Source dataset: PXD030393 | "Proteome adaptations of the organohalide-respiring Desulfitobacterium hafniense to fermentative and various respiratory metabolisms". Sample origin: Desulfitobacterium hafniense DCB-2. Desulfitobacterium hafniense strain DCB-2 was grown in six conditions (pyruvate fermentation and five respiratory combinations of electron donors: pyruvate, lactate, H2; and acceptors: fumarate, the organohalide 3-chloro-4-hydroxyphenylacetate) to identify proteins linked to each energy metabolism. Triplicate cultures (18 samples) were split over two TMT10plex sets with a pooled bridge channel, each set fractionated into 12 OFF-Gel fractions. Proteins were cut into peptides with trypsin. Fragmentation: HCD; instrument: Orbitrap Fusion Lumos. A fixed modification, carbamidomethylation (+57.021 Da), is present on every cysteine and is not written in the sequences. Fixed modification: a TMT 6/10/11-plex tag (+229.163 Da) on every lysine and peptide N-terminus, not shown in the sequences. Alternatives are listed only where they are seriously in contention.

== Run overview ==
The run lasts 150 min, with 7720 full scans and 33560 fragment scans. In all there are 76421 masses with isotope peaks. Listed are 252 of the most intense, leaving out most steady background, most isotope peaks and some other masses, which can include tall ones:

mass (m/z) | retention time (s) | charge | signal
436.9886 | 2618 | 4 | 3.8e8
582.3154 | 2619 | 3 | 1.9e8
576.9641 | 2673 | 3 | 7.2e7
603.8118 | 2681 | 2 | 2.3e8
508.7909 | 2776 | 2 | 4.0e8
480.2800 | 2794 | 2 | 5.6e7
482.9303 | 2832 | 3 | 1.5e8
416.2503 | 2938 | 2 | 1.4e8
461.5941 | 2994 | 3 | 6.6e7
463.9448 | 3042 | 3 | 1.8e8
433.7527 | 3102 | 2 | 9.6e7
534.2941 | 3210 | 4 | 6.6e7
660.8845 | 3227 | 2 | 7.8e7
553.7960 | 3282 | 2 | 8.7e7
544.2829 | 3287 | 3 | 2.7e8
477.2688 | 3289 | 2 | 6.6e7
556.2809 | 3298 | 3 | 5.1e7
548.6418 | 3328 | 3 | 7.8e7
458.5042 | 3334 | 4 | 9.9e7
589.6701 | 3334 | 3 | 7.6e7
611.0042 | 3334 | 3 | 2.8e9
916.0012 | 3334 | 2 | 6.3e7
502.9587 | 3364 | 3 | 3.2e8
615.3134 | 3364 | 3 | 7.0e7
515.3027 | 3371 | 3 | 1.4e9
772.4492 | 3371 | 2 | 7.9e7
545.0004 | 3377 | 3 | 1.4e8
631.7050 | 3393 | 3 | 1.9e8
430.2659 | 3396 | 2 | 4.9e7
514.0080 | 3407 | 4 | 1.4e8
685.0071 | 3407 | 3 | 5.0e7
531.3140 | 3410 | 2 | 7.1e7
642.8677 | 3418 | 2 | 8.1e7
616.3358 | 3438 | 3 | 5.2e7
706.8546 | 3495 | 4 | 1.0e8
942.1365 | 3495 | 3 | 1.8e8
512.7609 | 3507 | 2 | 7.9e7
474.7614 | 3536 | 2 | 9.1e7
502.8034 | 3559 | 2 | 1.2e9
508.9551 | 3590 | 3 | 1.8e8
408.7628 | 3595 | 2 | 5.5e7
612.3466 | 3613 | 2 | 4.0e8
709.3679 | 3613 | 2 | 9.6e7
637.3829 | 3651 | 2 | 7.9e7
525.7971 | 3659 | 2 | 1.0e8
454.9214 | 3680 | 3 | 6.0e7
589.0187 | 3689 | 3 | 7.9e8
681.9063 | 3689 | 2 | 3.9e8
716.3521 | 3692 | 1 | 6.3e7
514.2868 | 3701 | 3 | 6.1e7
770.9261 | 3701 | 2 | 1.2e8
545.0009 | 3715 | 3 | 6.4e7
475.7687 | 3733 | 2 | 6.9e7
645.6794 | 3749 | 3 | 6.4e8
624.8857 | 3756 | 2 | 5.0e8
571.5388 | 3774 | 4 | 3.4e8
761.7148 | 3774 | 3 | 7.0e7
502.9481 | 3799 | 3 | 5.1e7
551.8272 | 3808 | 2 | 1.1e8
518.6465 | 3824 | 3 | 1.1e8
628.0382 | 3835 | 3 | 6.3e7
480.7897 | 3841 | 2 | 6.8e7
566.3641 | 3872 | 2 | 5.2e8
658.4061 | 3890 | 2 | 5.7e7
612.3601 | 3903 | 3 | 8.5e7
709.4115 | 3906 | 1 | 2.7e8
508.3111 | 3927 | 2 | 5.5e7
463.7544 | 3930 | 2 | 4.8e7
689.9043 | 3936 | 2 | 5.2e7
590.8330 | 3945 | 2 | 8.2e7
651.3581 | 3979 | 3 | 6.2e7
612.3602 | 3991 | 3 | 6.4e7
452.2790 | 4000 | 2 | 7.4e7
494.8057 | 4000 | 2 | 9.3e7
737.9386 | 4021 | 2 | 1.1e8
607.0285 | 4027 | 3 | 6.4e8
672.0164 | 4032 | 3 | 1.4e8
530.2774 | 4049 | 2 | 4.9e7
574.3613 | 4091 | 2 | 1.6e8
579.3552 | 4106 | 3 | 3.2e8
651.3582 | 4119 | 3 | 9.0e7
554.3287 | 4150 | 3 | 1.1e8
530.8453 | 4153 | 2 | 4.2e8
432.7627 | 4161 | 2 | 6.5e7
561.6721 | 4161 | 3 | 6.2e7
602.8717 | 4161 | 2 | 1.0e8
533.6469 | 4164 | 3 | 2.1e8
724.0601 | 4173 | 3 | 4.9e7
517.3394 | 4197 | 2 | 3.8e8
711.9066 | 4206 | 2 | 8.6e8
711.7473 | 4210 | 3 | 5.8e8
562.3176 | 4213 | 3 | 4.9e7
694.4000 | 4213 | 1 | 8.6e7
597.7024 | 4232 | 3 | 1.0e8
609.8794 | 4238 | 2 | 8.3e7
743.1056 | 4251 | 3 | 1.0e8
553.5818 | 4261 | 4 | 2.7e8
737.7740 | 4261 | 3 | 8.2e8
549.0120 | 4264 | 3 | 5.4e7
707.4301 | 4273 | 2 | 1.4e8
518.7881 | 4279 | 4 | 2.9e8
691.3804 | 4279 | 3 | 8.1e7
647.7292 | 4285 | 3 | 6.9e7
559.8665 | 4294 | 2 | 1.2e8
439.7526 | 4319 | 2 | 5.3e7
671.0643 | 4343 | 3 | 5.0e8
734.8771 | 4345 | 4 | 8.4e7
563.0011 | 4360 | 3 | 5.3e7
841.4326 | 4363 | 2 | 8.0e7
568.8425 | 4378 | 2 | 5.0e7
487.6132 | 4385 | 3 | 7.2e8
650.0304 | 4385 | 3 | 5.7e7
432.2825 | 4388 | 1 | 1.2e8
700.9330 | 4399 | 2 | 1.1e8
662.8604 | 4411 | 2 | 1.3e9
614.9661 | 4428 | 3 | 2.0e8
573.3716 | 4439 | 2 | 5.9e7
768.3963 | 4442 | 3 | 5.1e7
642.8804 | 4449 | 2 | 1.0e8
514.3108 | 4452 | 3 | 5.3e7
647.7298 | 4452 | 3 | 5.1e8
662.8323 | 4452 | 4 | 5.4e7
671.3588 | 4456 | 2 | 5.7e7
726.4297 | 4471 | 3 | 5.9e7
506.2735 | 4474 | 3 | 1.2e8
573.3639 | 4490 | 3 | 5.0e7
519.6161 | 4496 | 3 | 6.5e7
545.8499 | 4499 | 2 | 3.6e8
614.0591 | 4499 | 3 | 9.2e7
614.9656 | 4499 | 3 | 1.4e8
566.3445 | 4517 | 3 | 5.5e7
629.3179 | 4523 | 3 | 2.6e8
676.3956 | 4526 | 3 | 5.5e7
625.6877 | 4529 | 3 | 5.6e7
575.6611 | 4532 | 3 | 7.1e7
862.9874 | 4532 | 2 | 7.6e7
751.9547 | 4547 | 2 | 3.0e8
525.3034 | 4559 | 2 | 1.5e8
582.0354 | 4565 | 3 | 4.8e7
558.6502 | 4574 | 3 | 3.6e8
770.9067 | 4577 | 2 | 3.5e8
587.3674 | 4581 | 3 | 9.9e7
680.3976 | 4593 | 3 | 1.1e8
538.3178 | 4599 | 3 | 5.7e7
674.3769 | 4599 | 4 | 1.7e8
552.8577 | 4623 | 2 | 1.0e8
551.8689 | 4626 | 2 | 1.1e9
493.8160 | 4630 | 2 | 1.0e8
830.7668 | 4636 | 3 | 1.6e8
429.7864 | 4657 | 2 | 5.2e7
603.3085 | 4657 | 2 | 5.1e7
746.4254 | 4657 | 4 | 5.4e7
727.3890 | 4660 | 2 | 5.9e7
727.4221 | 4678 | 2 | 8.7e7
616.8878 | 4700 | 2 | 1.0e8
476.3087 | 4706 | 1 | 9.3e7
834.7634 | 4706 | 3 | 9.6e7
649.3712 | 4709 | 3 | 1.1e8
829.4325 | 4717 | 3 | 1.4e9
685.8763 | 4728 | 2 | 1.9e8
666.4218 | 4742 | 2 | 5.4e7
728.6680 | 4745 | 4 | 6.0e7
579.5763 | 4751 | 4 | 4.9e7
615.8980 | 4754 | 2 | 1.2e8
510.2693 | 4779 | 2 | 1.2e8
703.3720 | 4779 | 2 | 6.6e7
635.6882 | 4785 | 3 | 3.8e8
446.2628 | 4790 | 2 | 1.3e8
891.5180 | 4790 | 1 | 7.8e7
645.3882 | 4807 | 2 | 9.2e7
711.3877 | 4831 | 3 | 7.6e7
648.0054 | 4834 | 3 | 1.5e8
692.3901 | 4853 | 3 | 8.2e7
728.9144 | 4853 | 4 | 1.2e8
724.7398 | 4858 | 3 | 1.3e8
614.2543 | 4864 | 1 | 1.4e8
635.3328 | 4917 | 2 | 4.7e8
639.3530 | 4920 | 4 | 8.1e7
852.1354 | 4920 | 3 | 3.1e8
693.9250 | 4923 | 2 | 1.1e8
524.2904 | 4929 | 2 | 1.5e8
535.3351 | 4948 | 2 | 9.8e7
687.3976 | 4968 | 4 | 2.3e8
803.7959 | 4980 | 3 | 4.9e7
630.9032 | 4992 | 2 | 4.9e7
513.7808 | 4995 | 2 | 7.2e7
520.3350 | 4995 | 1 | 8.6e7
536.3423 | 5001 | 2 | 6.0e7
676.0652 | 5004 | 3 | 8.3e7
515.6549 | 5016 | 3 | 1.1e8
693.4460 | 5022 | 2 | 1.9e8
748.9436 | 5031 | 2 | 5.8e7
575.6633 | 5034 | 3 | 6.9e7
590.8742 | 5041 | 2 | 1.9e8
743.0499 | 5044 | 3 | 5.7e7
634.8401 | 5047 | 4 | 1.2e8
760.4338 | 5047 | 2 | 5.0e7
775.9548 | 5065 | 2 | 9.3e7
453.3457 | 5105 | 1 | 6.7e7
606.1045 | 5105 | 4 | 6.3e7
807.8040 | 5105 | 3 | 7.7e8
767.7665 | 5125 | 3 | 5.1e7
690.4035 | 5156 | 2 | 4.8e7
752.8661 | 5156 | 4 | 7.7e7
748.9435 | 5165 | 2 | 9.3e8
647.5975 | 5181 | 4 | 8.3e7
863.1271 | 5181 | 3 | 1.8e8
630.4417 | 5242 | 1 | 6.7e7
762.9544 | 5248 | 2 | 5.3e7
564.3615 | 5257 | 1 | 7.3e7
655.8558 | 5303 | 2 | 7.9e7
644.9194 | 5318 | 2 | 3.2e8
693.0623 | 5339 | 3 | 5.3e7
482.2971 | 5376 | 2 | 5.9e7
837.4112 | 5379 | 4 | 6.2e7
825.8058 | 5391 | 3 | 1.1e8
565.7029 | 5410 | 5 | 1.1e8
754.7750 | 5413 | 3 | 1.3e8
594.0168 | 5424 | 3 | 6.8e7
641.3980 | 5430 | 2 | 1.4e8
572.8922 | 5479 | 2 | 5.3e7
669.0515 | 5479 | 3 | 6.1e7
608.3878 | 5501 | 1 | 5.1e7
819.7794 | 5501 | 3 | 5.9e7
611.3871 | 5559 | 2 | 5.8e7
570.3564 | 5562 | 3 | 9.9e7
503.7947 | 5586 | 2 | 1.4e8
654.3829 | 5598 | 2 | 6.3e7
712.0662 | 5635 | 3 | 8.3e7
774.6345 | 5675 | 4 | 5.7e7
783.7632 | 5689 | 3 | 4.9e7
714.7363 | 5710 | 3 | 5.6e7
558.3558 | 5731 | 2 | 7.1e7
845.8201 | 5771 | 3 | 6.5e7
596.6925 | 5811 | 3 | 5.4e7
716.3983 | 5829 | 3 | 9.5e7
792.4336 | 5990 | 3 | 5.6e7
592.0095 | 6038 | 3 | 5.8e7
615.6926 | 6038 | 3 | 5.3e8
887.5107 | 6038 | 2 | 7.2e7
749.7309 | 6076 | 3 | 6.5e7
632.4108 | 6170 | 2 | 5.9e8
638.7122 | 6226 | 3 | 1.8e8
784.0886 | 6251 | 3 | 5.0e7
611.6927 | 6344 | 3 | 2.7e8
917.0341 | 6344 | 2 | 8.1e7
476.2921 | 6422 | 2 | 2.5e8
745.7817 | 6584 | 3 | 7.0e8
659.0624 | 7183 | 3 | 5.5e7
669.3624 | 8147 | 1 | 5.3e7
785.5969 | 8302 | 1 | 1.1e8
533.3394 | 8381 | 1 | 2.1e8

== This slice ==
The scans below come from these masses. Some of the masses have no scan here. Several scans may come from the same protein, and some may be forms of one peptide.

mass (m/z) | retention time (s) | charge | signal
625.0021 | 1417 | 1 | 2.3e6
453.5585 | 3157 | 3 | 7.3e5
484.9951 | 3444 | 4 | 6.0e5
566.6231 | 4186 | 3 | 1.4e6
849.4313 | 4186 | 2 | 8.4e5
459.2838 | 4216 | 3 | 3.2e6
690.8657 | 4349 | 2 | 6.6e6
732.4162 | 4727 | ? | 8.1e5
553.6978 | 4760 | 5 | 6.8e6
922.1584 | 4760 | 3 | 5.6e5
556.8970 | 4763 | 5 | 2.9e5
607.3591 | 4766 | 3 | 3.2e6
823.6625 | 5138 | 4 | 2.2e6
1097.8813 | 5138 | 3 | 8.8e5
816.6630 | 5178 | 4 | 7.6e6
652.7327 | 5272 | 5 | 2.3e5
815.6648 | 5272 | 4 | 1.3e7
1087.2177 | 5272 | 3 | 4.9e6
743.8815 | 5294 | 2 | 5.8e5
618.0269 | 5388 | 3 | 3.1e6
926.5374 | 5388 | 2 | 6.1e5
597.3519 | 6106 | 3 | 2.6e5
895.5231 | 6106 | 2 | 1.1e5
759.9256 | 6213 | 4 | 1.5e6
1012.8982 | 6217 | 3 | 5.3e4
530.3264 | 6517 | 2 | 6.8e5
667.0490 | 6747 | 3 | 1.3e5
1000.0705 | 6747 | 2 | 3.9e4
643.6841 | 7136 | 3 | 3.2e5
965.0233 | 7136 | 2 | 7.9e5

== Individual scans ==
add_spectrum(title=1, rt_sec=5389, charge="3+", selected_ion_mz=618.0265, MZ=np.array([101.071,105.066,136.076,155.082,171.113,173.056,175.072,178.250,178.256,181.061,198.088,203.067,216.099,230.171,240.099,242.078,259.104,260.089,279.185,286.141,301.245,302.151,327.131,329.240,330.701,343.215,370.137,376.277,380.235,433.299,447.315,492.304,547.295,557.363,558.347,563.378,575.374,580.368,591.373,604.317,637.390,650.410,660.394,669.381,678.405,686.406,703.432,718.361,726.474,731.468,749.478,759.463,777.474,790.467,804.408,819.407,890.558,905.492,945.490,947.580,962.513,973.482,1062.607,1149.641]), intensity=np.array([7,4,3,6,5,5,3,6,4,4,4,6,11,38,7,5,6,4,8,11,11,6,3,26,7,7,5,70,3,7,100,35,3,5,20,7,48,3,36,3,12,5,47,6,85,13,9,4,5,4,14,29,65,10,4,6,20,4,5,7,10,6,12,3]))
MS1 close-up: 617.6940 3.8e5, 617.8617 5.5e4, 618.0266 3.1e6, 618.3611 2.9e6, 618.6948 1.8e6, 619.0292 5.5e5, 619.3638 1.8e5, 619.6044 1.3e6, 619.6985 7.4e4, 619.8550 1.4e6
Leading candidate: VYVSVLGDSQQAK - secure, 99%
Source protein: Ribosome-binding factor A (rbfA, B8FR05)
Ion assignments: Q immonium at 101.071 | Y immonium at 136.076 | internal-LG at 171.113 | internal-GD at 173.056 | internal-DS-CO at 175.072 | internal-SQ-H2O at 198.088 | internal-DS at 203.067 | internal-SQ at 216.099 | cleaved tag at 230.171 | internal-GDS-H2O at 242.078 | internal-GDS at 260.089 | internal-LGD at 286.141 | a1 at 301.245 | b1 at 329.240 | y1 at 376.277 | y2 at 447.315 | b2 at 492.304 | y3-H2O at 557.363 | y3-NH3 at 558.347 | a3 at 563.378 | y3 at 575.374 | b3 at 591.373 | a4 at 650.410 | b4-H2O at 660.394 | b4 at 678.405 | y4-NH3 at 686.406 | y4 at 703.432 | a5 at 749.478 | b5-H2O at 759.463 | b5 at 777.474 | y5 at 790.467 | b6 at 890.558 | y6 at 905.492 | y7-NH3 at 945.490 | b7 at 947.580 | y7 at 962.513 | b8 at 1062.607 | b9 at 1149.641

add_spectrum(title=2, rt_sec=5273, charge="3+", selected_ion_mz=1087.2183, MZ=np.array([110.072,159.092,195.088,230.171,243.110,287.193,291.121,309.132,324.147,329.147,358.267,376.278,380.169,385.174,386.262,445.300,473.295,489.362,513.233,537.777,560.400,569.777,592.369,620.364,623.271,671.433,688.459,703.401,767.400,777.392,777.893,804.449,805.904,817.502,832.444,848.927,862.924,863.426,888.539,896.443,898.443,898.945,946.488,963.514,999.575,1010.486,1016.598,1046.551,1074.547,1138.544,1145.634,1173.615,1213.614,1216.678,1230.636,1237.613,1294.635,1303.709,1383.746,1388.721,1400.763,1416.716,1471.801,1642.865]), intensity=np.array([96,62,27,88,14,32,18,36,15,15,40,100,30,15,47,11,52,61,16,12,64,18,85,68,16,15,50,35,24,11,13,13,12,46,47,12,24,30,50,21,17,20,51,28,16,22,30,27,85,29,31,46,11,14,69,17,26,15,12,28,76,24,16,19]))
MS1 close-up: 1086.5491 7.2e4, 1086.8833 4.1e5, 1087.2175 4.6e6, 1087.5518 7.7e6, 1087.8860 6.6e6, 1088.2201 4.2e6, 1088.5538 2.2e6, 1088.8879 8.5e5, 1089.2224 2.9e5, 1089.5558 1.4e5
Leading candidate: GVSFM[+15.9949]ENQVGWHGNAPSAEQAEQALK - secure, 99%
Source protein: Transketolase domain protein (Dhaf_4745, B8FYY8)
Ion assignments: H immonium at 110.072 | W immonium at 159.092 | internal-HG at 195.088 | cleaved tag at 230.171 | internal-NQ at 243.110 | b1 at 287.193 | internal-HGN at 309.132 | internal-WH at 324.147 | internal-AEQ at 329.147 | a2 at 358.267 | y1 at 376.278 | internal-HGNA at 380.169 | internal-PSAE at 385.174 | b2 at 386.262 | a3 at 445.300 | b3 at 473.295 | y2 at 489.362 | internal-PSAEQ at 513.233 | y3 at 560.400 | a4 at 592.369 | b4 at 620.364 | y4-NH3 at 671.433 | y4 at 688.459 | b5-CH4SO at 703.401 | b5 at 767.400 | y5 at 817.502 | b6-CH4SO at 832.444 | y6 at 888.539 | b6 at 896.443 | b7-CH4SO at 946.488 | y7-NH3 at 999.575 | b7 at 1010.486 | y7 at 1016.598 | b8-CH4SO at 1074.547 | b8 at 1138.544 | y8 at 1145.634 | b9-CH4SO at 1173.615 | y9 at 1216.678 | b10-CH4SO at 1230.636 | b9 at 1237.613 | b10 at 1294.635 | y10 at 1303.709 | y11-NH3 at 1383.746 | y11 at 1400.763 | b11-CH4SO at 1416.716 | y12 at 1471.801 | y14 at 1642.865

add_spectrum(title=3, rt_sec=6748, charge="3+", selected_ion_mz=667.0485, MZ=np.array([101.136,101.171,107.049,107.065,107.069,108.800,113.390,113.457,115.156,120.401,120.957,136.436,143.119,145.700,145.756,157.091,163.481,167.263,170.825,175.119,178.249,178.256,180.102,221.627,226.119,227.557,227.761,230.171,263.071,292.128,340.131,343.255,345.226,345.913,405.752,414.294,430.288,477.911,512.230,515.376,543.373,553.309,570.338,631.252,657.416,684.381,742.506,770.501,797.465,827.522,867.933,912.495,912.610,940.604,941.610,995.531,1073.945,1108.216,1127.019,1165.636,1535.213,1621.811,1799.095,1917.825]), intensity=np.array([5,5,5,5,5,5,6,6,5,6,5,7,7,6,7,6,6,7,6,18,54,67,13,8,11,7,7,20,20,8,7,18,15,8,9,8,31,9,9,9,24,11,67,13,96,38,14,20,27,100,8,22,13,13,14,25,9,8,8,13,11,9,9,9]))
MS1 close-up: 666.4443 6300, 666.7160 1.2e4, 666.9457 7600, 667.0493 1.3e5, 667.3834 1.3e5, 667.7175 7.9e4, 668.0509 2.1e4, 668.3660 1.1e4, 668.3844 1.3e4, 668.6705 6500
Leading candidate: LSLNLGIM[+15.9949]DLNPQGLR - secure, 99%
Source protein: Dipeptidase (Dhaf_2770, B8FX75)
Ion assignments: y1 at 175.119 | internal-PQ at 226.119 | cleaved tag at 230.171 | internal-M[+15.9949]D at 263.071 | b1 at 343.255 | y3 at 345.226 | b2 at 430.288 | a3 at 515.376 | b3 at 543.373 | y5-NH3 at 553.309 | y5 at 570.338 | b4 at 657.416 | y6 at 684.381 | a5 at 742.506 | b5 at 770.501 | y7 at 797.465 | b6 at 827.522 | y8 at 912.495 | a7 at 912.610 | b7 at 940.604 | b7 M+1 at 941.610 | y9-CH4SO at 995.531 | y11-CH4SO at 1165.636

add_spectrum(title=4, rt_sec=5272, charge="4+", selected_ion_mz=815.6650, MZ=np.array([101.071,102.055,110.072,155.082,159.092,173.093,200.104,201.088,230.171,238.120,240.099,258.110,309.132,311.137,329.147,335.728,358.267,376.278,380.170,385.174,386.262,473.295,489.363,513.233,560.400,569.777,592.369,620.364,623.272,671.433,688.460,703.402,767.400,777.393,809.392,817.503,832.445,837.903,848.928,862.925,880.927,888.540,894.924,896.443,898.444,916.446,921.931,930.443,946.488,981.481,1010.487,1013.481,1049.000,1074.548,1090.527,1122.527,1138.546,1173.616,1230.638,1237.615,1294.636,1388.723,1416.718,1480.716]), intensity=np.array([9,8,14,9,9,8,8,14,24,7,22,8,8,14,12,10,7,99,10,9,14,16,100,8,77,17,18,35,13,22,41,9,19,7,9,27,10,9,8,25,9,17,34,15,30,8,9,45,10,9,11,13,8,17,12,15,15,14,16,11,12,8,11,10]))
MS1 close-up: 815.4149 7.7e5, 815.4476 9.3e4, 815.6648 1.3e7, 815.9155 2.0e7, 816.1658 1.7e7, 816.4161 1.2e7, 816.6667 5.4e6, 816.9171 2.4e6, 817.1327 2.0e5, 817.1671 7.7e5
The same neutral mass as scan 2, in a different charge state and at about the same time. Recurring here: that scan's b9, b10, y1, y2, y3, y4, y5 and y6.
Leading candidate: GVSFM[+15.9949]ENQVGWHGNAPSAEQAEQALK - secure, 99%
Source protein: Transketolase domain protein (Dhaf_4745, B8FYY8)
Ion assignments: Q immonium at 101.071 | E immonium at 102.055 | H immonium at 110.072 | W immonium at 159.092 | internal-AE-CO at 173.093 | internal-QA at 200.104 | internal-AE at 201.088 | cleaved tag at 230.171 | internal-EQ-H2O at 240.099 | internal-EQ at 258.110 | internal-HGN at 309.132 | internal-AEQ-H2O at 311.137 | internal-AEQ at 329.147 | a2 at 358.267 | y1 at 376.278 | internal-HGNA at 380.170 | internal-PSAE at 385.174 | b2 at 386.262 | b3 at 473.295 | y2 at 489.363 | internal-PSAEQ at 513.233 | y3 at 560.400 | a4 at 592.369 | b4 at 620.364 | y4-NH3 at 671.433 | y4 at 688.460 | b5-CH4SO at 703.402 | b5 at 767.400 | b12++ at 809.392 | y5 at 817.503 | b6-CH4SO at 832.445 | b13++ at 837.903 | y6 at 888.540 | b14++ at 894.924 | b6 at 896.443 | b15-NH3++ at 921.931 | b15++ at 930.443 | b7-CH4SO at 946.488 | b7 at 1010.487 | b17-H2O++ at 1013.481 | b18-H2O++ at 1049.000 | b8-CH4SO at 1074.548 | b19++ at 1122.527 | b8 at 1138.546 | b9-CH4SO at 1173.616 | b10-CH4SO at 1230.638 | b9 at 1237.615 | b10 at 1294.636 | b11-CH4SO at 1416.718 | b11 at 1480.716

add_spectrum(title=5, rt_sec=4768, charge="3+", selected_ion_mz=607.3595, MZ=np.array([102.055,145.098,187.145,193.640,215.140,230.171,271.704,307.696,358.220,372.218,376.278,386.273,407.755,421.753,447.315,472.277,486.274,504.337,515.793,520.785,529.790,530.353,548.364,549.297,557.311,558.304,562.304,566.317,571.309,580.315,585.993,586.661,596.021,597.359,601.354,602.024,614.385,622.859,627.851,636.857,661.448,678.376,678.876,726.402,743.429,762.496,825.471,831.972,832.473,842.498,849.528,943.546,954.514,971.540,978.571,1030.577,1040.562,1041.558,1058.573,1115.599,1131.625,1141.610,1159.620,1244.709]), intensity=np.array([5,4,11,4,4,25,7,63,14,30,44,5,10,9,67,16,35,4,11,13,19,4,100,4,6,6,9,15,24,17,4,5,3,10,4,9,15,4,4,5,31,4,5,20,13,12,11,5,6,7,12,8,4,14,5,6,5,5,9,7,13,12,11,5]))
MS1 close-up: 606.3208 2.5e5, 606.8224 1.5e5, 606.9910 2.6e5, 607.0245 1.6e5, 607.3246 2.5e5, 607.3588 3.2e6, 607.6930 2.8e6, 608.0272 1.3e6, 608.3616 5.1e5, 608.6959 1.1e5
Leading candidate: RIDEVESTLTAK - secure, 99%
Source protein: Uncharacterized protein (Dhaf_4157, B8FTS3)
Ion assignments: E immonium at 102.055 | internal-TL-CO at 187.145 | b1++ at 193.640 | internal-TL at 215.140 | cleaved tag at 230.171 | b3++ at 307.696 | b4++ at 372.218 | y1 at 376.278 | b1 at 386.273 | b5++ at 421.753 | y2 at 447.315 | b6++ at 486.274 | b7-H2O++ at 520.785 | b7++ at 529.790 | y3-H2O at 530.353 | y3 at 548.364 | b8-H2O++ at 571.309 | b8++ at 580.315 | b3-NH3 at 597.359 | p-H2O+++ at 601.354 | b3 at 614.385 | b9-H2O++ at 627.851 | b9++ at 636.857 | y4 at 661.448 | b10-H2O++ at 678.376 | b10-H2O++ M+1 at 678.876 | b4-NH3 at 726.402 | b4 at 743.429 | y5 at 762.496 | b5-NH3 at 825.471 | b5 at 842.498 | y6 at 849.528 | a6 at 943.546 | b6-NH3 at 954.514 | b6 at 971.540 | y7 at 978.571 | a7 at 1030.577 | b7-H2O at 1040.562 | b7-H2O M+1 at 1041.558 | b7 at 1058.573 | a8 at 1131.625 | b8-H2O at 1141.610 | b8 at 1159.620

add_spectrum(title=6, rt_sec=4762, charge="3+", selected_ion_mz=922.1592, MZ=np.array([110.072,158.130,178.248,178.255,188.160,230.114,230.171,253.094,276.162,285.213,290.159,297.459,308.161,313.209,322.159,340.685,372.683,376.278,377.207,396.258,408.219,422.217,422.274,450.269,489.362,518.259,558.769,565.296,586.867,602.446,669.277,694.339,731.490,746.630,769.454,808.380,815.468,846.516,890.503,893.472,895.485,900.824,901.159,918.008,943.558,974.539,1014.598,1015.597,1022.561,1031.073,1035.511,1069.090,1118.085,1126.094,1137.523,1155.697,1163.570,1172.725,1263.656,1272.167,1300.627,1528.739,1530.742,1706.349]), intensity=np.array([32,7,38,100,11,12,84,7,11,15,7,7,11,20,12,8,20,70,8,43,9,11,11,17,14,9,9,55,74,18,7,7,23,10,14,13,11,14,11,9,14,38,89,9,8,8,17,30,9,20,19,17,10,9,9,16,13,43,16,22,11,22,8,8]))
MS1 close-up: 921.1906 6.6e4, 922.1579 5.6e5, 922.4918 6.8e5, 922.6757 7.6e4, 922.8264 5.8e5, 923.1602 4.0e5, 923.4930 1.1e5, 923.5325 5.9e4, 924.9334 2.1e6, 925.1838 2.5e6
Leading candidate: M[+15.9949]HDENLNQHIDGLRDELIK - secure, 99%
Source protein: Dipeptidase (Dhaf_2770, B8FX75)
Ion assignments: H immonium at 110.072 | cleaved tag at 230.171 | y1 at 376.278 | b1 at 377.207 | b2-CH4SO at 450.269 | y2 at 489.362 | b3-CH4SO at 565.296 | y8++ at 586.867 | y3 at 602.446 | b4-CH4SO at 694.339 | y4 at 731.490 | y11++ at 769.454 | b5-CH4SO at 808.380 | y5 at 846.516 | y13++ at 890.503 | p-CH4SO+++ at 900.824 | p-CH4SO+++ M+1 at 901.159 | b7-CH4SO at 1035.511 | y17++ at 1126.094 | y8-NH3 at 1155.697 | b8-CH4SO at 1163.570 | y8 at 1172.725 | b9-CH4SO at 1300.627 | b11-CH4SO at 1528.739

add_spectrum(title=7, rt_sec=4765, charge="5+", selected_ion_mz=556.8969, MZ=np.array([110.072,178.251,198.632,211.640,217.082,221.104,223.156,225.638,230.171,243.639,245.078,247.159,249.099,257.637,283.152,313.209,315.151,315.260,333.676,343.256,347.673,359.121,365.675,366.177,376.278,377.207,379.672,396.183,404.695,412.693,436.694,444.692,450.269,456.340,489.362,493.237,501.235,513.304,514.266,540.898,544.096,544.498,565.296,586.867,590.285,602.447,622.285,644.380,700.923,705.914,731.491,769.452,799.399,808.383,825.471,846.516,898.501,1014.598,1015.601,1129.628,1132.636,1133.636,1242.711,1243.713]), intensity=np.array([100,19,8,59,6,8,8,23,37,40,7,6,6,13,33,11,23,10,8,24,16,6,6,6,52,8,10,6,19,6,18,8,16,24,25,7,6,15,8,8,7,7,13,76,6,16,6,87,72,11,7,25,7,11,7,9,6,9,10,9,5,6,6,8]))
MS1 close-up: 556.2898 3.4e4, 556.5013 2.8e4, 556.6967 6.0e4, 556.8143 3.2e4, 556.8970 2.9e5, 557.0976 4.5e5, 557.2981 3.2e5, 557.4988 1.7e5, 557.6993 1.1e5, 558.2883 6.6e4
Against scan 6, the neutral mass is about 15.99 Da heavier. Shared peaks include scan 6's y1, y2, y3, y4, y5, y8++ and y11++.
Leading candidate: M[+31.9898]HDENLNQHIDGLRDELIK - probable, 90%
Source protein: Dipeptidase (Dhaf_2770, B8FX75)
Ion assignments: H immonium at 110.072 | internal-DE-CO at 217.082 | cleaved tag at 230.171 | internal-DE at 245.078 | internal-DEN at 359.121 | internal-HID at 366.177 | y1 at 376.278 | b5++ at 444.692 | y2 at 489.362 | b6++ at 501.235 | y11+++ at 513.304 | internal-LRDE at 514.266 | y8++ at 586.867 | y3 at 602.447 | b8++ at 622.285 | y9++ at 644.380 | y10++ at 700.923 | y4 at 731.491 | y11++ at 769.452 | y5 at 846.516

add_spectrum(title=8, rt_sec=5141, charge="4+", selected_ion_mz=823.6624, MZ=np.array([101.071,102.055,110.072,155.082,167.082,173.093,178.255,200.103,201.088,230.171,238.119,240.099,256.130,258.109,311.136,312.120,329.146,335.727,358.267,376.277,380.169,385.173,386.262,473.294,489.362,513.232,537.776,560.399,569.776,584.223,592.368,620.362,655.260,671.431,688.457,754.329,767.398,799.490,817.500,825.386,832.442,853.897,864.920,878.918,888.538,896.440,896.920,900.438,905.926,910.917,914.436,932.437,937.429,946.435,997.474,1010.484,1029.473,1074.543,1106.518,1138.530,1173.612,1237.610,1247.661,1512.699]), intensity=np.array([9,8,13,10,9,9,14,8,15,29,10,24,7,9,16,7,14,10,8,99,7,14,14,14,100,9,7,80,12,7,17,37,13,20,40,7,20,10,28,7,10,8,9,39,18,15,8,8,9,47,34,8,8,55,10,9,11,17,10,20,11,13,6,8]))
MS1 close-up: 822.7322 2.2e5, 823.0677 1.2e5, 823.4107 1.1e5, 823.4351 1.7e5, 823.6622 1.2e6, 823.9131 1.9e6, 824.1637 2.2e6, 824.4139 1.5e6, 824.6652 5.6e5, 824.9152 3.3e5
Compared with scan 2, the neutral mass is about 31.99 Da heavier. Shared peaks include scan 2's b7, b9, y1, y2, y3, y4, y5 and y6.
Leading candidate: GVSFM[+15.9949]ENQVGW[+31.9898]HGNAPSAEQAEQALK - probable, 85%
Source protein: Transketolase domain protein (Dhaf_4745, B8FYY8)
Ion assignments: Q immonium at 101.071 | E immonium at 102.055 | H immonium at 110.072 | internal-AE-CO at 173.093 | internal-QA at 200.103 | internal-AE at 201.088 | cleaved tag at 230.171 | internal-APS-H2O at 238.119 | internal-EQ-H2O at 240.099 | internal-APS at 256.130 | internal-EQ at 258.109 | internal-AEQ-H2O at 311.136 | internal-AEQ at 329.146 | a2 at 358.267 | y1 at 376.277 | internal-HGNA at 380.169 | internal-PSAE at 385.173 | b2 at 386.262 | b3 at 473.294 | y2 at 489.362 | internal-PSAEQ at 513.232 | y3 at 560.399 | a4 at 592.368 | b4 at 620.362 | y4-NH3 at 671.431 | y4 at 688.457 | b5 at 767.398 | y5-H2O at 799.490 | y5 at 817.500 | b12++ at 825.386 | b6-CH4SO at 832.442 | b13++ at 853.897 | y6 at 888.538 | b6 at 896.440 | b14++ at 910.917 | b15-H2O++ at 937.429 | b15++ at 946.435 | b7 at 1010.484 | b17-H2O++ at 1029.473 | b8-CH4SO at 1074.543 | b9-CH4SO at 1173.612 | b9 at 1237.610 | b11 at 1512.699

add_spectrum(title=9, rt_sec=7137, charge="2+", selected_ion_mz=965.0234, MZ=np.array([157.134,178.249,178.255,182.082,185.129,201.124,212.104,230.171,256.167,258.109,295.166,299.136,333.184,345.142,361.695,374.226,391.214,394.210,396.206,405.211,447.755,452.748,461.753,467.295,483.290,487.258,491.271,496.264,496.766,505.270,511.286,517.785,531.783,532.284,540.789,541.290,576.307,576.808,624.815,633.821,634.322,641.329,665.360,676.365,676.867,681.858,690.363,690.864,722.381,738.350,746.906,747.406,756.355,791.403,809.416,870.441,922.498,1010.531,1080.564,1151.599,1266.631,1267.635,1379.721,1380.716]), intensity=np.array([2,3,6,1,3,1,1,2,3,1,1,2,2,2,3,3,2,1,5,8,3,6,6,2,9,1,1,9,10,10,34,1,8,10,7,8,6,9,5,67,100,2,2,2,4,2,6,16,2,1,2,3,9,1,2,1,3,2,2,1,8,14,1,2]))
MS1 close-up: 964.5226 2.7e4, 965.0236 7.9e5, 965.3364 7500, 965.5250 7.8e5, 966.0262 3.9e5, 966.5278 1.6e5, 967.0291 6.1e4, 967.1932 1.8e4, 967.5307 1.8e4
Leading candidate: SGHPGGSLSAADILAALY - secure, 99%
Source protein: Transketolase domain protein (Dhaf_4745, B8FYY8)
Ion assignments: internal-LA-CO at 157.134 | y1 at 182.082 | internal-LA at 185.129 | internal-SL at 201.124 | internal-PGG at 212.104 | cleaved tag at 230.171 | internal-LAA at 256.167 | internal-AAD at 258.109 | y2 at 295.166 | internal-PGGS at 299.136 | internal-SAAD at 345.142 | b2 at 374.226 | a3 at 483.290 | b9-H2O++ at 496.264 | b9-H2O++ M+1 at 496.766 | b9++ at 505.270 | b3 at 511.286 | b10-H2O++ at 531.783 | b10-H2O++ M+1 at 532.284 | b10++ at 540.789 | b10++ M+1 at 541.290 | b11++ at 576.307 | b11++ M+1 at 576.808 | b12-H2O++ at 624.815 | b12++ at 633.821 | b12++ M+1 at 634.322 | b5 at 665.360 | b13++ at 690.363 | b6 at 722.381 | b14++ at 746.906 | b7-H2O at 791.403 | b7 at 809.416 | b8 at 922.498 | b10 at 1080.564 | b11 at 1151.599 | b12 at 1266.631 | b13 at 1379.721 | b13 M+1 at 1380.716

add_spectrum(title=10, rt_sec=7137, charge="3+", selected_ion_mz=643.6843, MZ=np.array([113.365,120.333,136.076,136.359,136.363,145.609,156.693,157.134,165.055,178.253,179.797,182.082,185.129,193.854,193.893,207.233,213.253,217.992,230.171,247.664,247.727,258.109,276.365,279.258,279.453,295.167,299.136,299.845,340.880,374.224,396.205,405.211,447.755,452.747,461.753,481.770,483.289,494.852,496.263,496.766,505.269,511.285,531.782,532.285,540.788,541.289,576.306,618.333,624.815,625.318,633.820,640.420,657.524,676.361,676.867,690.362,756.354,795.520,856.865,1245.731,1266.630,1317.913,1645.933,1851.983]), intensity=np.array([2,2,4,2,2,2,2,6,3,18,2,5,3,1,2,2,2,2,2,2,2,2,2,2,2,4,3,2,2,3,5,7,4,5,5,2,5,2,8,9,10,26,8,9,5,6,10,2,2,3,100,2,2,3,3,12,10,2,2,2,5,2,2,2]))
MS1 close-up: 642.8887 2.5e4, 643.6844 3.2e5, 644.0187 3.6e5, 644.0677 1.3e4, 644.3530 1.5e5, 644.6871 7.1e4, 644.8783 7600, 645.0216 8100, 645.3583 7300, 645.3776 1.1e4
Same neutral mass as scan 9, at another charge and at about the same time. Shared peaks include that scan's b9++, b10++, b11++, b12, b12++, b13++, y1 and y2.
Leading candidate: SGHPGGSLSAADILAALY - secure, 99%
Source protein: Transketolase domain protein (Dhaf_4745, B8FYY8)
Ion assignments: Y immonium at 136.076 | internal-LA-CO at 157.134 | y1 at 182.082 | internal-LA at 185.129 | cleaved tag at 230.171 | internal-AAD at 258.109 | y2 at 295.167 | internal-PGGS at 299.136 | b2 at 374.224 | b7-H2O++ at 396.205 | b7++ at 405.211 | b8-H2O++ at 452.747 | b8++ at 461.753 | a3 at 483.289 | b9-H2O++ at 496.263 | b9-H2O++ M+1 at 496.766 | b9++ at 505.269 | b3 at 511.285 | b10-H2O++ at 531.782 | b10-H2O++ M+1 at 532.285 | b10++ at 540.788 | b10++ M+1 at 541.289 | b11++ at 576.306 | b12-H2O++ at 624.815 | b12-H2O++ M+1 at 625.318 | b12++ at 633.820 | b13++ at 690.362 | b12 at 1266.630

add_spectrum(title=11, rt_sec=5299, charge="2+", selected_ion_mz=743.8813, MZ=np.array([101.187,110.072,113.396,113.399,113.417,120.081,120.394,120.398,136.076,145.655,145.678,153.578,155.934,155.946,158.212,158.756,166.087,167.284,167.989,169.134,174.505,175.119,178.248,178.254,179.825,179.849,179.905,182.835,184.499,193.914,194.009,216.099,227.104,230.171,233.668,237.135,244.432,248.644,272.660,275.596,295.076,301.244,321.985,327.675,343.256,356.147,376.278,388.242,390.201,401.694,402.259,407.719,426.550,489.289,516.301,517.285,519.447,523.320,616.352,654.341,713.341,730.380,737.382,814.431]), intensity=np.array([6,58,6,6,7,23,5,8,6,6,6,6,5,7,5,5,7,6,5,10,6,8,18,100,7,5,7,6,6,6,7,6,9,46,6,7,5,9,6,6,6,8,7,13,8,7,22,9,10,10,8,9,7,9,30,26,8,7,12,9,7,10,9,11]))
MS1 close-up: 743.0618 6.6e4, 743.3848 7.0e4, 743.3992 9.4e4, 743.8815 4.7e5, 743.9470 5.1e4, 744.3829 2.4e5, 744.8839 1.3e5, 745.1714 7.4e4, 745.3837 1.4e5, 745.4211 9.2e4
Leading candidate: unknown

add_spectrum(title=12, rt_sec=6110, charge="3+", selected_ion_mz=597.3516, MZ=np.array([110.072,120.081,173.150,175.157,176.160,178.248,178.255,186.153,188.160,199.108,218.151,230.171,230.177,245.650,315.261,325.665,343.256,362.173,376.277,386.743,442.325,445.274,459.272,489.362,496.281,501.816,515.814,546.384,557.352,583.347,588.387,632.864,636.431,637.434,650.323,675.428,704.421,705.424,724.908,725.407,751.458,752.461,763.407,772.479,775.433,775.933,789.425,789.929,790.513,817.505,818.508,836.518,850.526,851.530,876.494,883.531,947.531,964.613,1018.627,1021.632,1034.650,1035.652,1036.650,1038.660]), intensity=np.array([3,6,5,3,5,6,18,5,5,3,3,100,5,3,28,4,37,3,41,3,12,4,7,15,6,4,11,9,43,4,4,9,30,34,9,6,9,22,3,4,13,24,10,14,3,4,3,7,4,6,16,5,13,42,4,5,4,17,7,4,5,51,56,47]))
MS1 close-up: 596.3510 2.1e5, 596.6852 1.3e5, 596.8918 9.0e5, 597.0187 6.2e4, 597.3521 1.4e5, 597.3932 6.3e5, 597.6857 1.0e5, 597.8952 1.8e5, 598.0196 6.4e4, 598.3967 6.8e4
Leading candidate: LM[+15.9949]CLIAAPEGIK - secure, 99%
Source protein: Uracil phosphoribosyltransferase (upp, B8FZ68)
Ion assignments: cleaved tag at 230.171 | a1 at 315.261 | b1 at 343.256 | y1 at 376.277 | y5++ at 386.743 | y2 at 489.362 | y3 at 546.384 | b3 at 650.323 | y4 at 675.428 | b4 at 763.407 | y5 at 772.479 | b5 at 876.494 | b6-CH4SO at 883.531 | b6 at 947.531

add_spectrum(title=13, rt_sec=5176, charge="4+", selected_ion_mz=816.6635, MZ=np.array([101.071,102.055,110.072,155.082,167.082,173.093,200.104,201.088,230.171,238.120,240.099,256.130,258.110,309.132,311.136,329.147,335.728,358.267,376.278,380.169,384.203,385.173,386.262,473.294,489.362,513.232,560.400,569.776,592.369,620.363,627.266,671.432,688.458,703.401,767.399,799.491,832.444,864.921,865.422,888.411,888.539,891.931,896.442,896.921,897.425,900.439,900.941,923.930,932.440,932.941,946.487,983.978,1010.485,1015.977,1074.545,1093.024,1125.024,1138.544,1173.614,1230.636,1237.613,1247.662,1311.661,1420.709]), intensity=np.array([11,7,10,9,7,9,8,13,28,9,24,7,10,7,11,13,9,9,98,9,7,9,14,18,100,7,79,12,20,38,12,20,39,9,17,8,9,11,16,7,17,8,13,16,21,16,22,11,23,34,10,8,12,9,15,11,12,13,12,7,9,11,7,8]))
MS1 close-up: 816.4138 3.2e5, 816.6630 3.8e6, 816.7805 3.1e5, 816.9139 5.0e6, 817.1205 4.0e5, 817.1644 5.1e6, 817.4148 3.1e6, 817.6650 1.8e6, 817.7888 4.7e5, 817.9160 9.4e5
Relative to scan 2, this peptide measures about 3.99 Da heavier. Recurring here: scan 2's b7, b8, b9, y1, y2, y3, y4 and y6.
Leading candidate: GVSFM[+15.9949]ENQVGW[+3.9949]HGNAPSAEQAEQALK - favoured, 80%
Source protein: Transketolase domain protein (Dhaf_4745, B8FYY8), if the peptide is right
Ion assignments: Q immonium at 101.071 | E immonium at 102.055 | H immonium at 110.072 | internal-AE-CO at 173.093 | internal-QA at 200.104 | internal-AE at 201.088 | cleaved tag at 230.171 | internal-APS-H2O at 238.120 | internal-EQ-H2O at 240.099 | internal-APS at 256.130 | internal-EQ at 258.110 | internal-HGN at 309.132 | internal-AEQ-H2O at 311.136 | internal-AEQ at 329.147 | a2 at 358.267 | y1 at 376.278 | internal-HGNA at 380.169 | internal-PSAE at 385.173 | b2 at 386.262 | b3 at 473.294 | y2 at 489.362 | internal-PSAEQ at 513.232 | y3 at 560.400 | a4 at 592.369 | b4 at 620.363 | y4-NH3 at 671.432 | y4 at 688.458 | b5-CH4SO at 703.401 | b5 at 767.399 | y5-H2O at 799.491 | b6-CH4SO at 832.444 | b14-NH3++ at 888.411 | y6 at 888.539 | b6 at 896.442 | b14++ at 896.921 | b14++ M+1 at 897.425 | b15-NH3++ at 923.930 | b15++ at 932.440 | b15++ M+1 at 932.941 | b7-CH4SO at 946.487 | b7 at 1010.485 | b17-NH3++ at 1015.977 | b8-CH4SO at 1074.545 | b8 at 1138.544 | b9-CH4SO at 1173.614 | b10-CH4SO at 1230.636 | b9 at 1237.613 | b11-CH4SO at 1420.709

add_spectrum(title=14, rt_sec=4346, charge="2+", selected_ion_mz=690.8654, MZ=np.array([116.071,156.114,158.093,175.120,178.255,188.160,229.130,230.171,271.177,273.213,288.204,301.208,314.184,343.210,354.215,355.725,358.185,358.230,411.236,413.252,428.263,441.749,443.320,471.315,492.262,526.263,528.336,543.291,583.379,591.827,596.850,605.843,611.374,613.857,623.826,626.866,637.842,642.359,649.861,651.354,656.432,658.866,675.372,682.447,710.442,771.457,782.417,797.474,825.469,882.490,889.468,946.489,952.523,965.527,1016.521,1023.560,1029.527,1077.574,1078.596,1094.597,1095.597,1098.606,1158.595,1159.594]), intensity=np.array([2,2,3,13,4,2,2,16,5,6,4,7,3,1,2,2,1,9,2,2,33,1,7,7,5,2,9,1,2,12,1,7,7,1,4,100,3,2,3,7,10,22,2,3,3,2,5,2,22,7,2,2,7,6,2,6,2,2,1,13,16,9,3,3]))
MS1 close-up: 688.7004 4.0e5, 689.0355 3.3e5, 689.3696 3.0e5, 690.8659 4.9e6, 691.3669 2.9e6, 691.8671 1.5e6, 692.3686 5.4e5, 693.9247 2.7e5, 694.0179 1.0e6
Leading candidate: AGLGM[+15.9949]VDGM[+15.9949]LR - secure, 99%
Source protein: Uracil phosphoribosyltransferase (upp, B8FZ68)
Ion assignments: y1-NH3 at 158.093 | y1 at 175.120 | cleaved tag at 230.171 | y2-NH3 at 271.177 | a1 at 273.213 | y2 at 288.204 | b1 at 301.208 | b2 at 358.230 | y4-CH4SO at 428.263 | a3 at 443.320 | b3 at 471.315 | y4 at 492.262 | b4 at 528.336 | y5-CH4SO at 543.291 | b5-CH4SO at 611.374 | y6-CH4SO at 642.359 | p-CH4SO++ at 658.866 | b5 at 675.372 | b6-CH4SO at 710.442 | b7-CH4SO at 825.469 | b8-CH4SO at 882.490 | b7 at 889.468 | b8 at 946.489 | y10-CH4SO at 1016.521 | b9-CH4SO at 1029.527

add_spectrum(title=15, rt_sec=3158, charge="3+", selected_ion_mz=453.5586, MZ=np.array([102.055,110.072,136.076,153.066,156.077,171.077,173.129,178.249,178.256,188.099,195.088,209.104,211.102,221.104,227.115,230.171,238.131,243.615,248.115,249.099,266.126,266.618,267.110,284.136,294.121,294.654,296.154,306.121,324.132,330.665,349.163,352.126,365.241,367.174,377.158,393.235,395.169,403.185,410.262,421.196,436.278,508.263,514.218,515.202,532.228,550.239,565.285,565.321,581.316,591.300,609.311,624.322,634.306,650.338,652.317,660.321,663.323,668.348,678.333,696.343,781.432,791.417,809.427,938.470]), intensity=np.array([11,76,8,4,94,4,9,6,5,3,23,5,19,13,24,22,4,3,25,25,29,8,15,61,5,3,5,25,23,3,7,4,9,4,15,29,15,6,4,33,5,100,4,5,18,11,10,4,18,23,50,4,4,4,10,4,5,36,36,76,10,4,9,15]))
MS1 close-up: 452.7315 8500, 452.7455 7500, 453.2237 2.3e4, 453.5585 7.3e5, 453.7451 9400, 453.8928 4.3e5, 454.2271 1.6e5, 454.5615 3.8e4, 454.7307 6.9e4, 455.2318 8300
Leading candidate: YDTSIEHGAH - secure, 99%
Source protein: Ribosome-binding factor A (rbfA, B8FR05)
Ion assignments: E immonium at 102.055 | H immonium at 110.072 | Y immonium at 136.076 | y1 at 156.077 | internal-HG at 195.088 | y2-H2O at 209.104 | y4++ at 211.102 | y2 at 227.115 | cleaved tag at 230.171 | internal-EH-H2O at 249.099 | y3-H2O at 266.126 | y5-H2O++ at 266.618 | internal-EH at 267.110 | y3 at 284.136 | internal-EHG-H2O at 306.121 | internal-EHG at 324.132 | a1 at 365.241 | b1 at 393.235 | internal-EHGA at 395.169 | y4-H2O at 403.185 | y4 at 421.196 | b2 at 508.263 | y5-H2O at 532.228 | y5 at 550.239 | a3 at 581.316 | b3-H2O at 591.300 | b3 at 609.311 | y6 at 663.323 | a4 at 668.348 | b4-H2O at 678.333 | b4 at 696.343 | a5 at 781.432 | b5-H2O at 791.417 | b5 at 809.427 | b6 at 938.470

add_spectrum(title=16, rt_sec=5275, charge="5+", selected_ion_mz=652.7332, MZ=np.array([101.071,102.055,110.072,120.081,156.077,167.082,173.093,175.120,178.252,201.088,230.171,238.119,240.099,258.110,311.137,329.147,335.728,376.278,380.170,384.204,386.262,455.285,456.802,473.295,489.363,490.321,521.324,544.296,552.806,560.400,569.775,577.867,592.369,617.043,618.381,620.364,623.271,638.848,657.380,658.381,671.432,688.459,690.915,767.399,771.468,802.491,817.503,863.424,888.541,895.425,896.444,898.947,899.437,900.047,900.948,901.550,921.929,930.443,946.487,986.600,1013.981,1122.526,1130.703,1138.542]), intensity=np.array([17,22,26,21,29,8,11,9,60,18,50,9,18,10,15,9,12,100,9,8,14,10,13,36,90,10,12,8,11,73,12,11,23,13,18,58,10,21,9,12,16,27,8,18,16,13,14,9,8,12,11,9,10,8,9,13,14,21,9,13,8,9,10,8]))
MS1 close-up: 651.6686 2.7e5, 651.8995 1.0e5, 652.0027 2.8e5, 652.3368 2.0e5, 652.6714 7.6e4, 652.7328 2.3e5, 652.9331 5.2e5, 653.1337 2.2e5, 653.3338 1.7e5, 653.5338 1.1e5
Same neutral mass as scan 4, at another charge and at about the same time. Recurring here: that scan's b15++, b19++, y1, y2, y3, y4, y5 and y6.
Leading candidate: GVSFM[+15.9949]ENQVGWHGNAPSAEQAEQALK - secure, 99%
Source protein: Transketolase domain protein (Dhaf_4745, B8FYY8)
Ion assignments: Q immonium at 101.071 | E immonium at 102.055 | H immonium at 110.072 | F immonium at 120.081 | internal-AE-CO at 173.093 | internal-AE at 201.088 | cleaved tag at 230.171 | internal-EQ-H2O at 240.099 | internal-EQ at 258.110 | internal-AEQ-H2O at 311.137 | internal-AEQ at 329.147 | y1 at 376.278 | internal-HGNA at 380.170 | b2 at 386.262 | b3-H2O at 455.285 | b3 at 473.295 | y2 at 489.363 | y3 at 560.400 | a4 at 592.369 | b4 at 620.364 | y4-NH3 at 671.432 | y4 at 688.459 | b5 at 767.399 | y5 at 817.503 | y6 at 888.541 | b6 at 896.444 | b15-NH3++ at 921.929 | b15++ at 930.443 | b7-CH4SO at 946.487 | b17-NH3++ at 1013.981 | b19++ at 1122.526 | b8 at 1138.542

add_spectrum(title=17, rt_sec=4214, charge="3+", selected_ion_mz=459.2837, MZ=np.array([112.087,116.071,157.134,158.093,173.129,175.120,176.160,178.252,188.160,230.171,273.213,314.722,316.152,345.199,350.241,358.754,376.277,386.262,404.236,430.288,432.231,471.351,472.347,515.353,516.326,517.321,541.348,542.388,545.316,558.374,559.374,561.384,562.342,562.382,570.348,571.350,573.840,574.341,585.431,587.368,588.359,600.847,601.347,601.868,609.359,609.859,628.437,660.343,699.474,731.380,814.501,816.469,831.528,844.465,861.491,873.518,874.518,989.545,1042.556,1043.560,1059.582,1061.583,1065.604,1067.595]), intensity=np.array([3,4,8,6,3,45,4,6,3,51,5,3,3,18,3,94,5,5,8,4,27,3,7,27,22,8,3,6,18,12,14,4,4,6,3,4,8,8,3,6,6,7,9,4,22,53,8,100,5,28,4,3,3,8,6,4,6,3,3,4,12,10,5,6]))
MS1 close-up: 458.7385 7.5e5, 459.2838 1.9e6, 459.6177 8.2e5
Leading candidate: DSLDALKR - secure, 99%
Source protein: Ribosome-binding factor A (rbfA, B8FR05)
Ion assignments: R-NH3 immonium at 112.087 | y1-NH3 at 158.093 | y1 at 175.120 | cleaved tag at 230.171 | y3-NH3++ at 314.722 | internal-SLD at 316.152 | b1 at 345.199 | y4-NH3++ at 350.241 | y4++ at 358.754 | a2 at 404.236 | b2 at 432.231 | internal-LK at 471.351 | y2-NH3 at 515.353 | y7++ at 516.326 | a3 at 517.321 | internal-ALK at 542.388 | b3 at 545.316 | y3-NH3 at 628.437 | b4 at 660.343 | y4-NH3 at 699.474 | b5 at 731.380 | y5-NH3 at 814.501 | a6 at 816.469 | y5 at 831.528 | b6 at 844.465

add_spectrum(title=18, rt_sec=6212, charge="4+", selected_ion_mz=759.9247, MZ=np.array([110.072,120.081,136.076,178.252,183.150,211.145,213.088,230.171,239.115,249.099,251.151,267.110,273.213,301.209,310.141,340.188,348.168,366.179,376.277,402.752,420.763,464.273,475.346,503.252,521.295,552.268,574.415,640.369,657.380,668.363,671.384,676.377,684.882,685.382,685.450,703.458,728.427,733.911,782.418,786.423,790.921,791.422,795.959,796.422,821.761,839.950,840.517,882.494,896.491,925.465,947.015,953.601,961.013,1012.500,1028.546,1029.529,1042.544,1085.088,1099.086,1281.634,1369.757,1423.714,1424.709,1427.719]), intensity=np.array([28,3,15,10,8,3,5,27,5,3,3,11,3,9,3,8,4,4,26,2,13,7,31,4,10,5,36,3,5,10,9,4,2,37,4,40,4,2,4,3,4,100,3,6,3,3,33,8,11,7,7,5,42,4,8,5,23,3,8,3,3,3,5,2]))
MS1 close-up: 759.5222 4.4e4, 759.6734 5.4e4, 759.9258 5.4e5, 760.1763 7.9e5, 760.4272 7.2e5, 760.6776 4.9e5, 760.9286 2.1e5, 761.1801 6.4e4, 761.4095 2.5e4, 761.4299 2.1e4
Leading candidate: AYGFQESKPDPIEYIHEVVK - secure, 99%
Source protein: Pyrimidine-nucleoside phosphorylase (Dhaf_3447, B8FPN3)
Ion assignments: H immonium at 110.072 | F immonium at 120.081 | Y immonium at 136.076 | internal-PI-CO at 183.150 | internal-PI at 211.145 | internal-PD at 213.088 | cleaved tag at 230.171 | internal-HE-CO at 239.115 | internal-HE-H2O at 249.099 | internal-IH at 251.151 | internal-HE at 267.110 | a1 at 273.213 | b1 at 301.209 | internal-PDP at 310.141 | internal-PIE at 340.188 | internal-HEV-H2O at 348.168 | internal-HEV at 366.179 | y1 at 376.277 | y5++ at 420.763 | b2 at 464.273 | y2 at 475.346 | internal-PIEY at 503.252 | b3 at 521.295 | internal-PDPIE at 552.268 | y3 at 574.415 | a4 at 640.369 | internal-SKPD at 657.380 | b4 at 668.363 | y9-NH3++ at 671.384 | b8-H2O++ at 676.377 | b8++ at 685.382 | y4-H2O at 685.450 | y4 at 703.458 | y10++ at 728.427 | b9++ at 733.911 | b10-H2O++ at 782.418 | b10++ at 791.422 | b5 at 796.422 | b17+++ at 821.761 | b11++ at 839.950 | y5 at 840.517 | b12++ at 896.491 | b6 at 925.465 | y6 at 953.601 | b13++ at 961.013 | b7 at 1012.500 | b14++ at 1042.544 | b15++ at 1099.086 | b8 at 1369.757

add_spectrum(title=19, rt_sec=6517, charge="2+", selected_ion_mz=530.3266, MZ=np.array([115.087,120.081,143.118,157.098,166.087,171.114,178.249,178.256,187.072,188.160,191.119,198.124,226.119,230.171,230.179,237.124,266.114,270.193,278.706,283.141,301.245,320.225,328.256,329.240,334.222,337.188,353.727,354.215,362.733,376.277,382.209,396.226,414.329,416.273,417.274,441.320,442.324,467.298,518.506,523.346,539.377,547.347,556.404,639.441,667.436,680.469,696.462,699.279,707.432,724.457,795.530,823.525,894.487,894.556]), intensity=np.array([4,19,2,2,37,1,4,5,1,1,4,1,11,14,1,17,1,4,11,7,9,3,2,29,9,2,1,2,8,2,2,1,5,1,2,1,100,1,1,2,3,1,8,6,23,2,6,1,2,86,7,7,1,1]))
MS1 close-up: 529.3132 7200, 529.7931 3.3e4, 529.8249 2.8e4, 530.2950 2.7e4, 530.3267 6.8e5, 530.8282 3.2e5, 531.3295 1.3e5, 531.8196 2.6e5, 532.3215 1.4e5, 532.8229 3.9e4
Leading candidate: VLPQGVAF - secure, 99%
Source protein: Dipeptidase (Dhaf_2770, B8FX75)
Ion assignments: F immonium at 120.081 | internal-VA-CO at 143.118 | internal-GV at 157.098 | y1 at 166.087 | internal-VA at 171.114 | internal-PQ-CO at 198.124 | internal-PQ at 226.119 | cleaved tag at 230.171 | y2 at 237.124 | internal-PQG at 283.141 | a1 at 301.245 | b1 at 329.240 | internal-PQGV at 382.209 | internal-LPQG at 396.226 | a2 at 414.329 | b2 at 442.324 | b3 at 539.377 | a4 at 639.441 | b4 at 667.436 | a5 at 696.462 | b5-NH3 at 707.432 | b5 at 724.457 | a6 at 795.530 | b6 at 823.525 | b7 at 894.556

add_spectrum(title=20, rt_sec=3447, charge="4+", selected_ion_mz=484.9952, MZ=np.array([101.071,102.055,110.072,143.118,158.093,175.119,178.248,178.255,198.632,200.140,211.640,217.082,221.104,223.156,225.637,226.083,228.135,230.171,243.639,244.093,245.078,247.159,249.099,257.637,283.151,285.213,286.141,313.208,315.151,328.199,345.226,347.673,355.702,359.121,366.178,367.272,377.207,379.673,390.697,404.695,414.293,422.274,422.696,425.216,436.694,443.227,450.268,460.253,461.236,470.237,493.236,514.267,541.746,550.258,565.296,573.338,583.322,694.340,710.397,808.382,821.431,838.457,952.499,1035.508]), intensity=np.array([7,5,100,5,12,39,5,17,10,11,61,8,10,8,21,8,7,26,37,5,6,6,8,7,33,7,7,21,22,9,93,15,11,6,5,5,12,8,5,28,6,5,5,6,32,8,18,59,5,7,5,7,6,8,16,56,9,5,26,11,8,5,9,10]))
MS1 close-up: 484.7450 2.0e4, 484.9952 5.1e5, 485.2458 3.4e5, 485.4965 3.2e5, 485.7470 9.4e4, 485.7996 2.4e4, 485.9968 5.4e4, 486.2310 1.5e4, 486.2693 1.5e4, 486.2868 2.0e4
Relative to scan 6, the neutral mass is about 827.50 Da lighter. The peaks in common include that scan's b1. Shifted by that mass, divided by the ion's charge: that scan's y8 to 345.226 (y3 here), y11++ to 355.702 (y6++ here).
Leading candidate: M[+15.9949]HDENLNQHIDGLR - secure, 99%
Source protein: Dipeptidase (Dhaf_2770, B8FX75)
Ion assignments: Q immonium at 101.071 | E immonium at 102.055 | H immonium at 110.072 | y1-NH3 at 158.093 | y1 at 175.119 | internal-NL-CO at 200.140 | internal-DE-CO at 217.082 | internal-EN-H2O at 226.083 | internal-NL at 228.135 | cleaved tag at 230.171 | internal-EN at 244.093 | internal-DE at 245.078 | b2++ at 257.637 | internal-IDG at 286.141 | b3++ at 315.151 | y3-NH3 at 328.199 | y3 at 345.226 | y6++ at 355.702 | internal-DEN at 359.121 | internal-HID at 366.178 | b1 at 377.207 | b4++ at 379.673 | b5++ at 436.694 | y4-NH3 at 443.227 | b2-CH4SO at 450.268 | y4 at 460.253 | internal-NLNQ at 470.237 | b6++ at 493.236 | b2 at 514.267 | b7-NH3++ at 541.746 | b7++ at 550.258 | b3-CH4SO at 565.296 | y5 at 573.338 | b4-CH4SO at 694.340 | y6 at 710.397 | b5-CH4SO at 808.382 | y7-NH3 at 821.431 | y7 at 838.457 | y8 at 952.499 | b7-CH4SO at 1035.508

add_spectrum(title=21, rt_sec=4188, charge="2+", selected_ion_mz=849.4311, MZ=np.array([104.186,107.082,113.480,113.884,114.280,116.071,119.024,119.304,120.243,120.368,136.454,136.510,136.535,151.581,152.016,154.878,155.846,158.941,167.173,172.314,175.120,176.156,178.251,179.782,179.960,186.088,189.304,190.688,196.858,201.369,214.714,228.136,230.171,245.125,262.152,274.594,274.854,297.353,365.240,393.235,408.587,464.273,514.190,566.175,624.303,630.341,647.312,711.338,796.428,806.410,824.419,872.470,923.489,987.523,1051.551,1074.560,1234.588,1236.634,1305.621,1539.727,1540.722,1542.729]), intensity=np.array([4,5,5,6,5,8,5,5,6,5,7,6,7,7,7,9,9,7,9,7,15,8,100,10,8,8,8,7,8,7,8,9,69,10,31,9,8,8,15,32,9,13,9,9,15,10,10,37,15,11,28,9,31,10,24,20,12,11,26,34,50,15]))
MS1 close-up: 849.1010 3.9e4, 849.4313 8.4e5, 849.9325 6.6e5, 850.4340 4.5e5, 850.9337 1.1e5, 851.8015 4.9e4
Leading candidate: YACSIVQANAESR - secure, 99%
Source protein: Uncharacterized protein (Dhaf_3429, B8FPL5)
Ion assignments: y1 at 175.120 | cleaved tag at 230.171 | y2-NH3 at 245.125 | y2 at 262.152 | a1 at 365.240 | b1 at 393.235 | b2 at 464.273 | b3 at 624.303 | y6 at 647.312 | b4 at 711.338 | a5 at 796.428 | b5-H2O at 806.410 | b5 at 824.419 | b6 at 923.489 | y9 at 987.523 | b7 at 1051.551 | y10 at 1074.560 | y11 at 1234.588 | b9 at 1236.634 | y12 at 1305.621

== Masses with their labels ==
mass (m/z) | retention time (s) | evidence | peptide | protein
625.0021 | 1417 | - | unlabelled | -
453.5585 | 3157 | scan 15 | YDTSIEHGAH | rbfA
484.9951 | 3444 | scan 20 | M[+15.9949]HDENLNQHIDGLR | Dipeptidase (B8FX75)
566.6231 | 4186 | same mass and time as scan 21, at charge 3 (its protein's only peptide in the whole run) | YACSIVQANAESR | Uncharacterized protein (B8FPL5) (rests on one peptide)
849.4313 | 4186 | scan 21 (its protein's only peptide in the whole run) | YACSIVQANAESR | Uncharacterized protein (B8FPL5) (rests on one peptide)
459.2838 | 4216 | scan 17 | DSLDALKR | rbfA
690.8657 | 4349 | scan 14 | AGLGM[+15.9949]VDGM[+15.9949]LR | upp
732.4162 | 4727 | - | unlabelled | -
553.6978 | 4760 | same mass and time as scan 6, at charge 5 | M[+15.9949]HDENLNQHIDGLRDELIK | Dipeptidase (B8FX75)
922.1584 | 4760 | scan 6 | M[+15.9949]HDENLNQHIDGLRDELIK | Dipeptidase (B8FX75)
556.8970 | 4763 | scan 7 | M[+31.9898]HDENLNQHIDGLRDELIK | Dipeptidase (B8FX75)
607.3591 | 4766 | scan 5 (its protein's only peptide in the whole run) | RIDEVESTLTAK | Uncharacterized protein (B8FTS3) (rests on one peptide)
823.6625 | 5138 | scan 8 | GVSFM[+15.9949]ENQVGW[+31.9898]HGNAPSAEQAEQALK | Transketolase domain protein (B8FYY8)
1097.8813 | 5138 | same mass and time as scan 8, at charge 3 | GVSFM[+15.9949]ENQVGW[+31.9898]HGNAPSAEQAEQALK | Transketolase domain protein (B8FYY8)
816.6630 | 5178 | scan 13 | GVSFM[+15.9949]ENQVGW[+3.9949]HGNAPSAEQAEQALK (uncertain) | Transketolase domain protein (B8FYY8), if the peptide is right
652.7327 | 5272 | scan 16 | GVSFM[+15.9949]ENQVGWHGNAPSAEQAEQALK | Transketolase domain protein (B8FYY8)
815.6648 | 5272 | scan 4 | GVSFM[+15.9949]ENQVGWHGNAPSAEQAEQALK | Transketolase domain protein (B8FYY8)
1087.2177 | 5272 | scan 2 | GVSFM[+15.9949]ENQVGWHGNAPSAEQAEQALK | Transketolase domain protein (B8FYY8)
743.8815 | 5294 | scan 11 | unlabelled | -
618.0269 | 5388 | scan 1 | VYVSVLGDSQQAK | rbfA
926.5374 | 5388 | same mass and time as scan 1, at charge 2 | VYVSVLGDSQQAK | rbfA
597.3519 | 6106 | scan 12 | LM[+15.9949]CLIAAPEGIK | upp
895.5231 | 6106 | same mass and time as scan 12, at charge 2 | LM[+15.9949]CLIAAPEGIK | upp
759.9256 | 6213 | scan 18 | AYGFQESKPDPIEYIHEVVK | Pyrimidine-nucleoside phosphorylase (B8FPN3)
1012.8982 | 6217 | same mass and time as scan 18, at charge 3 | AYGFQESKPDPIEYIHEVVK | Pyrimidine-nucleoside phosphorylase (B8FPN3)
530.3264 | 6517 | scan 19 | VLPQGVAF | Dipeptidase (B8FX75)
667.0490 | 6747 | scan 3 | LSLNLGIM[+15.9949]DLNPQGLR | Dipeptidase (B8FX75)
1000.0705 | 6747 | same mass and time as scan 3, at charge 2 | LSLNLGIM[+15.9949]DLNPQGLR | Dipeptidase (B8FX75)
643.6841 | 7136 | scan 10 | SGHPGGSLSAADILAALY | Transketolase domain protein (B8FYY8)
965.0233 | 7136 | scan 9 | SGHPGGSLSAADILAALY | Transketolase domain protein (B8FYY8)

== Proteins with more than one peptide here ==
- Scans 1, 15 and 17: 3 peptides of Ribosome-binding factor A (rbfA, B8FR05). These scans cover residues 49-69 and 94-103 of its 125 residues.
- Scans 2, 4, 8, 9, 10 and 16: 2 peptides of Transketolase domain protein (Dhaf_4745, B8FYY8). These scans cover residues 27-44 and 242-267 of its 277 residues. Scan 13 may belong here too.
- Scans 3, 6, 7, 19 and 20: 4 peptides of Dipeptidase (Dhaf_2770, B8FX75). These scans cover residues 1-19, 328-343 and 420-427 of its 467 residues.
- Scans 12 and 14: 2 peptides of Uracil phosphoribosyltransferase (upp, B8FZ68). These scans cover residues 80-90 and 157-168 of its 209 residues.